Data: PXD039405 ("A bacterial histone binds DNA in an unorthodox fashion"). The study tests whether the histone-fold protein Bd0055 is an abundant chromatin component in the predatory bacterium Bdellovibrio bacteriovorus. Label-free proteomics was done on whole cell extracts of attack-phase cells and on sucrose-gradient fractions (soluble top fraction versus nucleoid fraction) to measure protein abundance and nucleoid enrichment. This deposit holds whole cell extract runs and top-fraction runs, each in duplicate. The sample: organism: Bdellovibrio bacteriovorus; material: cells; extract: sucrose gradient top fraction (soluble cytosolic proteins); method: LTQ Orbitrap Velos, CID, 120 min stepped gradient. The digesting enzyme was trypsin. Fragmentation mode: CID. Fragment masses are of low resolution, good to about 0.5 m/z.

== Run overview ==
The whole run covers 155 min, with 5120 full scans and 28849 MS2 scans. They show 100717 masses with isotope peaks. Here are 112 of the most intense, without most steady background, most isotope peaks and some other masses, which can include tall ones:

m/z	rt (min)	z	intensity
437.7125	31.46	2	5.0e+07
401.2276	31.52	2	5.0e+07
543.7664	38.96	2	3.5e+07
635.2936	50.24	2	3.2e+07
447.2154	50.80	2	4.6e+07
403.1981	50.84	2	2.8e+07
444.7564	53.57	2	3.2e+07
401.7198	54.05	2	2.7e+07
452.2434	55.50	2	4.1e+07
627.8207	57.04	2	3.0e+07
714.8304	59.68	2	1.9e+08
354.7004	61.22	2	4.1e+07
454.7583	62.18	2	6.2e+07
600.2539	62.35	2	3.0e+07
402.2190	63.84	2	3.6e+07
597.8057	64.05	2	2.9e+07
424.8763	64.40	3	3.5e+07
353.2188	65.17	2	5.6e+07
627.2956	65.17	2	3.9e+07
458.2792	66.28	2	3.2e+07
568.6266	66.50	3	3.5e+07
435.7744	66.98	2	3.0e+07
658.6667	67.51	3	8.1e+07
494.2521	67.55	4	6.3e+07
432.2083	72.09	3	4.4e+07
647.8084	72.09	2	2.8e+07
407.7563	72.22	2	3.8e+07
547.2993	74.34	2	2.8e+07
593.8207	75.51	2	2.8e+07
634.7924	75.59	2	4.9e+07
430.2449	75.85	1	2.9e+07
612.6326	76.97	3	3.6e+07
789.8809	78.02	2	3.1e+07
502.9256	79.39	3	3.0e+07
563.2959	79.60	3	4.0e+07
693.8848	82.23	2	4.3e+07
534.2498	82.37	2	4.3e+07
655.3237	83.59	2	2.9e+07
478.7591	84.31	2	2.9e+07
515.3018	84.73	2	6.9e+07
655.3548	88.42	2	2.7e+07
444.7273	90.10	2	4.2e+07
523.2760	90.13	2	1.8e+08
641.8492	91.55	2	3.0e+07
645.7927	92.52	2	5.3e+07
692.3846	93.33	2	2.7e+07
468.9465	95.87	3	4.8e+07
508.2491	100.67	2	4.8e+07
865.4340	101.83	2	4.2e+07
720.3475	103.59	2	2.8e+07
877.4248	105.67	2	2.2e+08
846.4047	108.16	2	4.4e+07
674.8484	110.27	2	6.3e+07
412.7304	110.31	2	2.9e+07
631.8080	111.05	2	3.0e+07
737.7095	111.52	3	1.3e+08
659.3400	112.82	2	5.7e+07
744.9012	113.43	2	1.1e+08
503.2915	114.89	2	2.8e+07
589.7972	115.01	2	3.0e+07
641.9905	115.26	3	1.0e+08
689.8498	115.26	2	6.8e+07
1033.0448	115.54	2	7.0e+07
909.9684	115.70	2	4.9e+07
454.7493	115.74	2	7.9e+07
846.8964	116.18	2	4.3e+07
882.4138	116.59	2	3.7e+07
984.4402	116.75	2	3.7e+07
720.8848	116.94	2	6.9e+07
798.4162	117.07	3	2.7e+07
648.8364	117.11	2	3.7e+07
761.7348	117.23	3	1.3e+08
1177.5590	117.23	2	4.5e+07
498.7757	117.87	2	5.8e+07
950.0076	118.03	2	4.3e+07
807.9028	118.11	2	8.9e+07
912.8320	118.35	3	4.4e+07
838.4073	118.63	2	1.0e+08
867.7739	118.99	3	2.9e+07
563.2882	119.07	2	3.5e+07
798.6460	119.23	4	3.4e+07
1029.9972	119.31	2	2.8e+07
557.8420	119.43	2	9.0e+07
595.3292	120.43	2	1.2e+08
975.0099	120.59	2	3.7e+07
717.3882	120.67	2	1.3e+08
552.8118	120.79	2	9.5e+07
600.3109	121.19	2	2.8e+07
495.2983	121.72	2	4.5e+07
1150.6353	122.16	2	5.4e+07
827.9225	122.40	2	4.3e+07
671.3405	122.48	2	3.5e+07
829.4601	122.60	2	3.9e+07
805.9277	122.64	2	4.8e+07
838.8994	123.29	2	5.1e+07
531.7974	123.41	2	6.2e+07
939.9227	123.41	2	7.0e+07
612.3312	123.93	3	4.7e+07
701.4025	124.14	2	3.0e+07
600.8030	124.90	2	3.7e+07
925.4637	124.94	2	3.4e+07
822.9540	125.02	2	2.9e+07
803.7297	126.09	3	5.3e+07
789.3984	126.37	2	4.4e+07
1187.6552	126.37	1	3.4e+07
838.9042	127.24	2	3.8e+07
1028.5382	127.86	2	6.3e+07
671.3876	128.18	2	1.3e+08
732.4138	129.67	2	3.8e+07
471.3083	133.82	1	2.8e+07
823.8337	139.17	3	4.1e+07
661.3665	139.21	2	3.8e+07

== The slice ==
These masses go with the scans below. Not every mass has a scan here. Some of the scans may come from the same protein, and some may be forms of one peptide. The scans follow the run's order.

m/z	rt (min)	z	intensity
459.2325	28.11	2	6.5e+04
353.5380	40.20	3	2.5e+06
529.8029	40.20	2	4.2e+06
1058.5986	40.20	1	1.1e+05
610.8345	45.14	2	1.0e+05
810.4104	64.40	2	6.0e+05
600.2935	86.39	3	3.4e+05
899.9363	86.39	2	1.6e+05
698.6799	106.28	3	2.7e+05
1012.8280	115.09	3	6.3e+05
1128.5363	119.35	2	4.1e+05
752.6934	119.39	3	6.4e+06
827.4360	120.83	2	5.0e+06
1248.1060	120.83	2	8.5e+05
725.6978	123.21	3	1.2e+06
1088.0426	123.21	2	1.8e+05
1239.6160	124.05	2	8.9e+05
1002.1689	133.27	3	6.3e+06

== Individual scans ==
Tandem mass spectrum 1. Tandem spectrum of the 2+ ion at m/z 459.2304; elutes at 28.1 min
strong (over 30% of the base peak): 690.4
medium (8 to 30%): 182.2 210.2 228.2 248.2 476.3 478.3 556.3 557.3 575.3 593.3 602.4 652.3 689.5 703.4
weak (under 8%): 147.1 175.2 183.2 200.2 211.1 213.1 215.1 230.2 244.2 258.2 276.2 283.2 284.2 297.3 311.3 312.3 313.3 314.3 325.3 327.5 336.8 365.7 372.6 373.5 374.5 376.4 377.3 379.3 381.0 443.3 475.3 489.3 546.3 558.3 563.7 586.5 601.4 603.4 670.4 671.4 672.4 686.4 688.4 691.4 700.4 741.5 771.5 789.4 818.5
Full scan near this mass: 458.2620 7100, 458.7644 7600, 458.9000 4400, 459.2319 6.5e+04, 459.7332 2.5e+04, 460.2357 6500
Sequence: QVPDTETK
Certainty: near certain
Identified fragments: 147.1 -> y1 | 248.2 -> y2 | 377.3 -> y3 | 478.3 -> y4 | 593.3 -> y5 | 690.4 -> y6 | 789.4 -> y7 | 228.2 -> b2 | 325.3 -> b3 | 670.4 -> b6 | 230.2 -> y2-H2O | 575.3 -> y5-H2O | 210.2 -> b2-H2O | 652.3 -> b6-H2O | 200.2 -> a2 | 691.4 -> y6 iso1

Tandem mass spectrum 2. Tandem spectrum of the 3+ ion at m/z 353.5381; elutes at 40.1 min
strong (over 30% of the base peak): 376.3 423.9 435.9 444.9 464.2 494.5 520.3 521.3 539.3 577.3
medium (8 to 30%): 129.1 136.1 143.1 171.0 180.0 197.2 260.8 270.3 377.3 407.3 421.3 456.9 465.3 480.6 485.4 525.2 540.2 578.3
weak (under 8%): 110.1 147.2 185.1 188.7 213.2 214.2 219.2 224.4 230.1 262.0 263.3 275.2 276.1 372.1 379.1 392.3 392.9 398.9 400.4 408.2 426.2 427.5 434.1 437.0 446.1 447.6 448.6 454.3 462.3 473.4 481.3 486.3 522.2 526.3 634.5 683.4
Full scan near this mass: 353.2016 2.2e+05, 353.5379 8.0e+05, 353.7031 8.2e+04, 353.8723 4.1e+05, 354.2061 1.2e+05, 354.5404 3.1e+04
Sequence: AVHVLYTQK
Certainty: near certain
Identified fragments: 147.2 -> y1 | 275.2 -> y2 | 539.3 -> y4 | 270.3 -> y4++ | 444.9 -> y7++ | 494.5 -> y8++ | 171.0 -> b2 | 407.3 -> b4 | 520.3 -> b5 | 260.8 -> b5++ | 683.4 -> b6 | 456.9 -> b8++ | 129.1 -> y1-H2O | 485.4 -> y8-H2O++ | 143.1 -> a2 | 376.3 -> y3 or y6++ | 110.1 -> imm. H | 136.1 -> imm. Y | 408.2 -> b4 iso1 | 540.2 -> y4 iso1

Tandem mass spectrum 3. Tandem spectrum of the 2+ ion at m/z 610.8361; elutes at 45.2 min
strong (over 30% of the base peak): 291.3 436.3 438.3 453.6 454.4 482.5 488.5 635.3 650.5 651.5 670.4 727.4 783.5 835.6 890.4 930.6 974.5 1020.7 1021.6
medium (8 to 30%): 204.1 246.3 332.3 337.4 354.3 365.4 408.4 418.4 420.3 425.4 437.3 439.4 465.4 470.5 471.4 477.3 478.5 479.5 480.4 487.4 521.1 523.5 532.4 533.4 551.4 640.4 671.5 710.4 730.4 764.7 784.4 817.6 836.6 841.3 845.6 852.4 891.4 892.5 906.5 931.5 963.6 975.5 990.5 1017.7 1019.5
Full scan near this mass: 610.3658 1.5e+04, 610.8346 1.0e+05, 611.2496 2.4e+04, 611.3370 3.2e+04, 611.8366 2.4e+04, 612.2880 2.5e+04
Sequence: AEGGAK(cam)VIFSGK
Certainty: likely
Identified fragments: 204.1 -> y2 | 291.3 -> y3 | 438.3 -> y4 | 551.4 -> y5 | 650.5 -> y6 | 835.6 -> y7 | 418.4 -> y7++ | 906.5 -> y8 | 963.6 -> y9 | 482.5 -> y9++ | 1020.7 -> y10 | 670.4 -> b7 | 783.5 -> b8 | 930.6 -> b9 | 1017.7 -> b10 | 420.3 -> y4-H2O | 533.4 -> y5-H2O | 439.4 -> y4 iso1 | 651.5 -> y6 iso1 | 671.5 -> b7 iso1 | 784.4 -> b8 iso1 | 836.6 -> y7 iso1 | 931.5 -> b9 iso1 | 1021.6 -> y10 iso1

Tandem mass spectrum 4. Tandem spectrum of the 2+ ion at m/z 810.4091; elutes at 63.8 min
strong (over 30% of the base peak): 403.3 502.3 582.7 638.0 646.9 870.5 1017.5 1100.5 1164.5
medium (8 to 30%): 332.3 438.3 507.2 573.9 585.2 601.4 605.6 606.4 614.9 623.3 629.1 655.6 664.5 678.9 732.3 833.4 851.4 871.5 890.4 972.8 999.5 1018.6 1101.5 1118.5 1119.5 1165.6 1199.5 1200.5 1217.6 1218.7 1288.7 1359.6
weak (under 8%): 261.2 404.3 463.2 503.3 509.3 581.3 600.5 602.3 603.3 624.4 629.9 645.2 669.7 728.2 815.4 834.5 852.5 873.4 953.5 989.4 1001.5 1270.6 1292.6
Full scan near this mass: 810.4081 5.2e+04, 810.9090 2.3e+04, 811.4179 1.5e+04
Sequence: EVVQM(ox)M(ox)TPAVVAANK
Certainty: near certain
Identified fragments: 261.2 -> y2 | 332.3 -> y3 | 403.3 -> y4 | 502.3 -> y5 | 601.4 -> y6 | 870.5 -> y9 | 1017.5 -> y10 | 509.3 -> y10++ | 1164.5 -> y11 | 582.7 -> y11++ | 1292.6 -> y12 | 646.9 -> y12++ | 603.3 -> b5 | 851.4 -> b7 | 1118.5 -> b10 | 1217.6 -> b11 | 1288.7 -> b12 | 1359.6 -> b13 | 999.5 -> y10-H2O | 573.9 -> y11-H2O++ | 638.0 -> y12-H2O++ | 438.3 -> b4-H2O | 585.2 -> b5-H2O | 732.3 -> b6-H2O | 833.4 -> b7-H2O | 1001.5 -> b9-H2O | 1100.5 -> b10-H2O | 1270.6 -> b12-H2O | 404.3 -> y4 iso1 | 503.3 -> y5 iso1 | 602.3 -> y6 iso1 | 871.5 -> y9 iso1 | 1018.6 -> y10 iso1 | 1119.5 -> b10 iso1 | 1165.6 -> y11 iso1 | 1218.7 -> b11 iso1

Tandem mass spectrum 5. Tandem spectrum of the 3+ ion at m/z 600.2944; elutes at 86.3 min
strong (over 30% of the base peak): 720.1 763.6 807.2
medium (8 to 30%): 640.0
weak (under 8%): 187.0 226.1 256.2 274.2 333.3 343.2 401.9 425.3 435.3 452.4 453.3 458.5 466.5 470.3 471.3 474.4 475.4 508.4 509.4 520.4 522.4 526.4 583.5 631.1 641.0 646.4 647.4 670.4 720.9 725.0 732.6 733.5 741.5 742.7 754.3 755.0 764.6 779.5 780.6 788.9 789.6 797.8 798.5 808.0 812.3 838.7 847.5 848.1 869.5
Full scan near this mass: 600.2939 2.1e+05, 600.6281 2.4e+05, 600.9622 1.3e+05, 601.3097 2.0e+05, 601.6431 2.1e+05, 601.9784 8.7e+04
Sequence: DASSC(cam)IYSLRPSESVK
Certainty: near certain
Identified fragments: 646.4 -> y6 | 401.9 -> y7++ | 583.5 -> y10++ | 640.0 -> y11++ | 720.1 -> y12++ | 763.6 -> y13++ | 807.2 -> y14++ | 187.0 -> b2 | 647.4 -> y6 iso1

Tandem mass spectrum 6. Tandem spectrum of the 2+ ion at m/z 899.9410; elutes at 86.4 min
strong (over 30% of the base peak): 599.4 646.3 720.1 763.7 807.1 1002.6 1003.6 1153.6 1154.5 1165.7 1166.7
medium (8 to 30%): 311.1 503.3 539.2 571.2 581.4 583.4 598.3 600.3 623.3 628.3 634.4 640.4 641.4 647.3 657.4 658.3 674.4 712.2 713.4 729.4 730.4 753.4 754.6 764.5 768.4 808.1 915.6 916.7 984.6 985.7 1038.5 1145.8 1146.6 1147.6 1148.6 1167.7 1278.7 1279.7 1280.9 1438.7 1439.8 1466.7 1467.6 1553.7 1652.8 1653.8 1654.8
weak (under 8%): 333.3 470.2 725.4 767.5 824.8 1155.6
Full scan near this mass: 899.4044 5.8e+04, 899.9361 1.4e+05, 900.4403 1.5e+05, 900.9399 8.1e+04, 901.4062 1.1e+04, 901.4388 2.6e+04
Same neutral mass as scan 5, at another charge and at about the same time. The peaks in common include scan 5's y6, y10++, y12++, y13++ and y14++.
Sequence: DASSC(cam)IYSLRPSESVK
Certainty: near certain
Identified fragments: 333.3 -> y3 | 646.3 -> y6 | 915.6 -> y8 | 1002.6 -> y9 | 1165.7 -> y10 | 583.4 -> y10++ | 1278.7 -> y11 | 1438.7 -> y12 | 720.1 -> y12++ | 763.7 -> y13++ | 807.1 -> y14++ | 634.4 -> b6 | 1153.6 -> b10 | 1466.7 -> b13 | 1553.7 -> b14 | 1652.8 -> b15 | 628.3 -> y6-H2O | 503.3 -> b5-H2O | 647.3 -> y6 iso1 | 916.7 -> y8 iso1 | 1003.6 -> y9 iso1 | 1154.5 -> b10 iso1 | 1166.7 -> y10 iso1 | 1279.7 -> y11 iso1 | 1439.8 -> y12 iso1 | 1467.6 -> b13 iso1 | 1653.8 -> b15 iso1

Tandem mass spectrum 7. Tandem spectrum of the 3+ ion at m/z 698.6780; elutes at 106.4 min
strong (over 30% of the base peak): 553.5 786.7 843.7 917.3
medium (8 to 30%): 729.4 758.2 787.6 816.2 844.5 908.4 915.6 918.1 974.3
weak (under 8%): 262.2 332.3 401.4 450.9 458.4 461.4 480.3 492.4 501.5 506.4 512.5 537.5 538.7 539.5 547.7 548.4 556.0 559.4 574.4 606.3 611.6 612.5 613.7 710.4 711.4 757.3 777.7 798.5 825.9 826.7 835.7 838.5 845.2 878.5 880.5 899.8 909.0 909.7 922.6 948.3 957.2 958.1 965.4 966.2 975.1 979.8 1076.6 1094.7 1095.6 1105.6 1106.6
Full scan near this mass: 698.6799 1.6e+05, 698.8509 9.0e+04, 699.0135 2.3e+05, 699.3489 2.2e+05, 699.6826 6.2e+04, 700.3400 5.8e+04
Sequence: FNFNGENVVVERDIEGGAK
Certainty: very likely
Identified fragments: 332.3 -> y4 | 461.4 -> y5 | 574.4 -> y6 | 537.5 -> y10++ | 758.2 -> y14++ | 786.7 -> y15++ | 843.7 -> y16++ | 917.3 -> y17++ | 908.4 -> y17-H2O++ or y17-NH3++

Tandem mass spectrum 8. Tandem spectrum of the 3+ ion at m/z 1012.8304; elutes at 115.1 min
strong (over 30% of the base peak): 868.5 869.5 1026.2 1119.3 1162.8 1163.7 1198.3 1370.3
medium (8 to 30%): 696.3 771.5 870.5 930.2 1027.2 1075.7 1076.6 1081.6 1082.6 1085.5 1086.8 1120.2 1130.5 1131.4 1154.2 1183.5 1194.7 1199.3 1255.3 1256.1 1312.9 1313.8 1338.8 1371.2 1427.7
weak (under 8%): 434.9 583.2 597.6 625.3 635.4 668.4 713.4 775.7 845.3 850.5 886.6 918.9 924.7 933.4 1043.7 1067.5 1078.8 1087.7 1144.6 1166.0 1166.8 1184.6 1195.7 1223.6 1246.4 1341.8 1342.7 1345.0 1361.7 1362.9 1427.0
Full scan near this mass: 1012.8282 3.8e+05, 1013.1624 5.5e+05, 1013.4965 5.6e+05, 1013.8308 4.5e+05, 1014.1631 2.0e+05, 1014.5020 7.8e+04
Sequence: LAIDDNASSVSQM(ox)M(ox)AEFLNVPHTTVVSK
Certainty: near certain
Identified fragments: 868.5 -> y8 | 434.9 -> y8++ | 1081.6 -> y10 | 1194.7 -> y11 | 1341.8 -> y12 | 845.3 -> y15++ | 1026.2 -> y18++ | 1075.7 -> y19++ | 1119.3 -> y20++ | 1162.8 -> y21++ | 1198.3 -> y22++ | 1255.3 -> y23++ | 1312.9 -> y24++ | 1370.3 -> y25++ | 1427.0 -> y26++ | 713.4 -> b7 | 850.5 -> y8-H2O | 625.3 -> b6-NH3 | 696.3 -> b7-NH3 | 1183.5 -> b12-H2O | 771.5 -> y7 or y14++ | 869.5 -> y8 iso1 | 1082.6 -> y10 iso1 | 1195.7 -> y11 iso1 | 1342.7 -> y12 iso1

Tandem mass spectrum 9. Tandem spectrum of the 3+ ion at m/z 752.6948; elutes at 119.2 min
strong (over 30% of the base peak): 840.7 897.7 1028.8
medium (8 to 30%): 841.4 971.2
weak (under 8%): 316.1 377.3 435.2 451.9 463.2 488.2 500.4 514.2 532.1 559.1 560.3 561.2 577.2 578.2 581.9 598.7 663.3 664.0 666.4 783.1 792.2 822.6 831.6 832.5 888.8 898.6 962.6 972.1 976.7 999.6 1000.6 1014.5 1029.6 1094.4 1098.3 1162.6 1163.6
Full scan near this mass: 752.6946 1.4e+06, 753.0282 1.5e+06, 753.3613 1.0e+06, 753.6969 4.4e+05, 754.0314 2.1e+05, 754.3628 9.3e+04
Sequence: AEDFNPEQYYPHVTLGFTK
Certainty: near certain
Identified fragments: 451.9 -> y8++ | 999.6 -> y9 | 500.4 -> y9++ | 1162.6 -> y10 | 581.9 -> y10++ | 663.3 -> y11++ | 792.2 -> y13++ | 840.7 -> y14++ | 897.7 -> y15++ | 598.7 -> y15+++ | 971.2 -> y16++ | 1028.8 -> y17++ | 316.1 -> b3 | 577.2 -> b5 | 1094.4 -> b9 | 560.3 -> b5-NH3 | 578.2 -> b5 iso1 | 1000.6 -> y9 iso1 | 1163.6 -> y10 iso1

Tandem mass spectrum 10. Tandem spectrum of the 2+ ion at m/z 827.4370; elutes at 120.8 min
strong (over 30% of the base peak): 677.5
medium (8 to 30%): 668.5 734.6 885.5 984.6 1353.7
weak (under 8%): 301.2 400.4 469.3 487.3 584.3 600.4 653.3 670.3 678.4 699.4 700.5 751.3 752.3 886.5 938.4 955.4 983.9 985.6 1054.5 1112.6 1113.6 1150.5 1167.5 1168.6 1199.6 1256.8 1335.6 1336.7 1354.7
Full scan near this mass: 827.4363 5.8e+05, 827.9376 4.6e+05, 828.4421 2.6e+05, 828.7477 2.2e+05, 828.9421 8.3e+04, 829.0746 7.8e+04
Sequence: DANPGSQVWVLSVGPK
Certainty: near certain
Identified fragments: 487.3 -> y5 | 600.4 -> y6 | 699.4 -> y7 | 885.5 -> y8 | 984.6 -> y9 | 1112.6 -> y10 | 1199.6 -> y11 | 677.5 -> y13++ | 734.6 -> y14++ | 670.3 -> b7 | 955.4 -> b9 | 1054.5 -> b10 | 1167.5 -> b11 | 469.3 -> y5-H2O | 668.5 -> y13-H2O++ | 751.3 -> b8-H2O | 752.3 -> b8-NH3 | 938.4 -> b9-NH3 | 1353.7 -> b13 or y13 | 700.5 -> y7 iso1 | 886.5 -> y8 iso1 | 985.6 -> y9 iso1 | 1113.6 -> y10 iso1 | 1168.6 -> b11 iso1

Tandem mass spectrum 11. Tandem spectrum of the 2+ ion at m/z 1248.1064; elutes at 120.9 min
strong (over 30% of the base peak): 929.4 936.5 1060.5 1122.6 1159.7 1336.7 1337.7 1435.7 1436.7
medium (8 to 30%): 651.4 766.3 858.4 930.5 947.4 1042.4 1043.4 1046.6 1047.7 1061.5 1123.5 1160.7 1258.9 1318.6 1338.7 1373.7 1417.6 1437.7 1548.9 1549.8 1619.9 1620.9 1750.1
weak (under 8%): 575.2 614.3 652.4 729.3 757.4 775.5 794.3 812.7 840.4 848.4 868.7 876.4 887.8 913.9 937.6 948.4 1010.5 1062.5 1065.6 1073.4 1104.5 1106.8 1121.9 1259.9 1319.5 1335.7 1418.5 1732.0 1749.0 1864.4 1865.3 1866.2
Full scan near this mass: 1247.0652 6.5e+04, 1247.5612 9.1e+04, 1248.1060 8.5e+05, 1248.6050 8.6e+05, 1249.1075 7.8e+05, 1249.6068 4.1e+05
Sequence: TALAM(ox)GADEAIVVN(deam)GEGLDNFATAK
Certainty: near certain
Identified fragments: 651.4 -> y6 | 766.3 -> y7 | 936.5 -> y9 | 1065.6 -> y10 | 1122.6 -> y11 | 1336.7 -> y13 | 1435.7 -> y14 | 1548.9 -> y15 | 1619.9 -> y16 | 1749.0 -> y17 | 876.4 -> b9 | 947.4 -> b10 | 1060.5 -> b11 | 1159.7 -> b12 | 1373.7 -> b14 | 1104.5 -> y11-H2O | 1318.6 -> y13-H2O | 1417.6 -> y14-H2O | 1732.0 -> y17-NH3 | 614.3 -> b7-H2O | 729.3 -> b8-H2O | 858.4 -> b9-H2O | 929.4 -> b10-H2O | 1042.4 -> b11-H2O | 848.4 -> a9 | 652.4 -> y6 iso1 | 930.5 -> b10-H2O iso1 | 937.6 -> y9 iso1 | 948.4 -> b10 iso1 | 1043.4 -> b11-H2O iso1 | 1061.5 -> b11 iso1 | 1123.5 -> y11 iso1 | 1160.7 -> b12 iso1 | 1319.5 -> y13-H2O iso1 | 1337.7 -> y13 iso1 | 1418.5 -> y14-H2O iso1 | 1436.7 -> y14 iso1 | 1549.8 -> y15 iso1 | 1620.9 -> y16 iso1 | 1750.1 -> y17 iso1

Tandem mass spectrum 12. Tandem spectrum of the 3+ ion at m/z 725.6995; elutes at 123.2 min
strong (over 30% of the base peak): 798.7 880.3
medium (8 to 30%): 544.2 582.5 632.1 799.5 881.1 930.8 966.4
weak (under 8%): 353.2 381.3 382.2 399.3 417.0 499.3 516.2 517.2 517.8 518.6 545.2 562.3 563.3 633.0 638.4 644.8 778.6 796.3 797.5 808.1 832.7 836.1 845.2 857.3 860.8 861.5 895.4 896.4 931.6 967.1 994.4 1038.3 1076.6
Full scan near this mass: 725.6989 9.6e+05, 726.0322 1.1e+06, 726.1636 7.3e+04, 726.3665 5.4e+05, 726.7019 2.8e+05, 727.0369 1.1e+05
Sequence: EDATYYAVVESDRLFQIR
Certainty: near certain
Identified fragments: 517.8 -> y8++ | 582.5 -> y9++ | 632.1 -> y10++ | 798.7 -> y13++ | 930.8 -> y15++ | 966.4 -> y16++ | 796.3 -> b7-H2O | 895.4 -> b8-H2O | 880.3 -> y14++ or b15++ | 797.5 -> b7-H2O iso1 | 896.4 -> b8-H2O iso1

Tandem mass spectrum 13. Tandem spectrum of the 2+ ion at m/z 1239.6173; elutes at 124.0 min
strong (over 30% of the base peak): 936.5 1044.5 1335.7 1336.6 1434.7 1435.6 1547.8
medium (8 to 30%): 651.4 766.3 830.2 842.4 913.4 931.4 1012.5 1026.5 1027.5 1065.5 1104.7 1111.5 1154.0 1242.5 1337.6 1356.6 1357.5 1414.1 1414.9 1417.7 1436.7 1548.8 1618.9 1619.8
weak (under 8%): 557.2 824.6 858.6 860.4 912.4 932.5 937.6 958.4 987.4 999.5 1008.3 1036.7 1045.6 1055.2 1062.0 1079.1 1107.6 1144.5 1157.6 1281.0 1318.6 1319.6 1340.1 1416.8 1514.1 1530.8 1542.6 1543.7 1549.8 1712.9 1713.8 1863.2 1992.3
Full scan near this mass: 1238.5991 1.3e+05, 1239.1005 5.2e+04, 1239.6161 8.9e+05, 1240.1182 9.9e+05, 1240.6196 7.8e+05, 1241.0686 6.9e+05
Against scan 11, the neutral mass is about 16.98 Da lighter. Shared peaks include that scan's y6, y7, y9 and y10. Shifted by that mass: scan 11's b14 to 1356.6.
Sequence: TALAMGADEAIVVNGEGLDNFATAK
Certainty: near certain
Identified fragments: 651.4 -> y6 | 766.3 -> y7 | 936.5 -> y9 | 1065.5 -> y10 | 1335.7 -> y13 | 1434.7 -> y14 | 1547.8 -> y15 | 1618.9 -> y16 | 1154.0 -> y23++ | 860.4 -> b9 | 931.4 -> b10 | 1044.5 -> b11 | 1242.5 -> b13 | 1356.6 -> b14 | 1712.9 -> b18 | 1318.6 -> y13-NH3 | 1416.8 -> y14-H2O | 1417.7 -> y14-NH3 | 1530.8 -> y15-NH3 | 958.4 -> y19-H2O++ | 1144.5 -> y23-H2O++ | 842.4 -> b9-H2O | 913.4 -> b10-H2O | 1026.5 -> b11-H2O | 932.5 -> b10 iso1 | 937.6 -> y9 iso1 | 1027.5 -> b11-H2O iso1 | 1045.6 -> b11 iso1 | 1336.6 -> y13 iso1 | 1357.5 -> b14 iso1 | 1435.6 -> y14 iso1 | 1548.8 -> y15 iso1 | 1619.8 -> y16 iso1 | 1713.8 -> b18 iso1

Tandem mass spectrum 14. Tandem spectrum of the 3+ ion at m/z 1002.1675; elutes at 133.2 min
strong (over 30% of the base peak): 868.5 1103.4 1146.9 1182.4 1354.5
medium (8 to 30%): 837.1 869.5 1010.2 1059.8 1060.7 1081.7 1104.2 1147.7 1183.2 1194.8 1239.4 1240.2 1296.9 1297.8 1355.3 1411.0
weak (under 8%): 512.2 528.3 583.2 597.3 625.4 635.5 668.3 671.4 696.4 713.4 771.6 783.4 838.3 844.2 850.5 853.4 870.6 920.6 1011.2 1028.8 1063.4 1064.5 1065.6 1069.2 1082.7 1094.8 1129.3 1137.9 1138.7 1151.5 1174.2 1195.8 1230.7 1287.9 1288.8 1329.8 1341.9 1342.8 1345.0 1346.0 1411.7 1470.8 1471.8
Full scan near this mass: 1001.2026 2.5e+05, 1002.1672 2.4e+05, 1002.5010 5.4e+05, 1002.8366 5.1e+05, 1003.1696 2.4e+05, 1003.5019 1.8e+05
Against scan 8, the neutral mass is about 31.99 Da lighter. Shared peaks include scan 8's b7, y8, y10, y11 and y12. Moved by the same mass, divided by the ion's charge: that scan's y18++ to 1010.2, y19++ to 1059.8, y20++ to 1103.4, y21++ to 1146.9, y22++ to 1182.4.
Sequence: LAIDDNASSVSQMMAEFLNVPHTTVVSK
Certainty: near certain
Identified fragments: 868.5 -> y8 | 1081.7 -> y10 | 1194.8 -> y11 | 1341.9 -> y12 | 1470.8 -> y13 | 837.1 -> y15++ | 1010.2 -> y18++ | 1059.8 -> y19++ | 1103.4 -> y20++ | 1146.9 -> y21++ | 1182.4 -> y22++ | 1239.4 -> y23++ | 1296.9 -> y24++ | 1354.5 -> y25++ | 1411.0 -> y26++ | 528.3 -> b5 | 713.4 -> b7 | 1069.2 -> b20++ | 850.5 -> y8-H2O | 625.4 -> b6-NH3 | 696.4 -> b7-NH3 | 783.4 -> b8-NH3 | 869.5 -> y8 iso1 | 1082.7 -> y10 iso1 | 1195.8 -> y11 iso1 | 1342.8 -> y12 iso1 | 1471.8 -> y13 iso1

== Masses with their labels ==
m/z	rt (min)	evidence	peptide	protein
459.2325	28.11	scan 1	QVPDTETK	etfB
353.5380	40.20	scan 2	AVHVLYTQK	Swiss Army Knife 2H phosphoesterase domain-containing protein (Q6MLF7)
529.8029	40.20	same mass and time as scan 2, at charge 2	AVHVLYTQK	Swiss Army Knife 2H phosphoesterase domain-containing protein (Q6MLF7)
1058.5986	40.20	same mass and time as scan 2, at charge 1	AVHVLYTQK	Swiss Army Knife 2H phosphoesterase domain-containing protein (Q6MLF7)
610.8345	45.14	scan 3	AEGGAK(cam)VIFSGK (uncertain)	etfB, if the peptide is right
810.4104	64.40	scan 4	EVVQM(ox)M(ox)TPAVVAANK	etfB
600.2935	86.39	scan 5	DASSC(cam)IYSLRPSESVK	Swiss Army Knife 2H phosphoesterase domain-containing protein (Q6MLF7)
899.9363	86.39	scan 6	DASSC(cam)IYSLRPSESVK	Swiss Army Knife 2H phosphoesterase domain-containing protein (Q6MLF7)
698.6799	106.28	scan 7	FNFNGENVVVERDIEGGAK	etfB
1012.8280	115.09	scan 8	LAIDDNASSVSQM(ox)M(ox)AEFLNVPHTTVVSK	etfB
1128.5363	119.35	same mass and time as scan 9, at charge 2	AEDFNPEQYYPHVTLGFTK	Swiss Army Knife 2H phosphoesterase domain-containing protein (Q6MLF7)
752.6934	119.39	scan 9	AEDFNPEQYYPHVTLGFTK	Swiss Army Knife 2H phosphoesterase domain-containing protein (Q6MLF7)
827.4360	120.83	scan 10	DANPGSQVWVLSVGPK	etfB
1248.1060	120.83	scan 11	TALAM(ox)GADEAIVVN(deam)GEGLDNFATAK	etfB
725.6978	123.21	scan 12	EDATYYAVVESDRLFQIR	Swiss Army Knife 2H phosphoesterase domain-containing protein (Q6MLF7)
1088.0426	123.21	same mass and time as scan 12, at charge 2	EDATYYAVVESDRLFQIR	Swiss Army Knife 2H phosphoesterase domain-containing protein (Q6MLF7)
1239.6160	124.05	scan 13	TALAMGADEAIVVNGEGLDNFATAK	etfB
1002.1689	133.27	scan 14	LAIDDNASSVSQMMAEFLNVPHTTVVSK	etfB

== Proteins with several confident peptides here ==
- Scans 1, 4, 7, 8, 10, 11, 13 and 14: 6 peptides of Electron transfer flavoprotein subunit beta (etfB, Q6MRQ2). These scans cover residues 9-16, 51-66, 75-99 and 119-180 of its 257 residues. Scan 3 may belong here too.
- Scans 2, 5, 6, 9 and 12: 4 peptides of Swiss Army Knife 2H phosphoesterase domain-containing protein (Bd2054, Q6MLF7). These scans cover residues 132-149, 151-159, 163-181 and 193-208 of its 209 residues.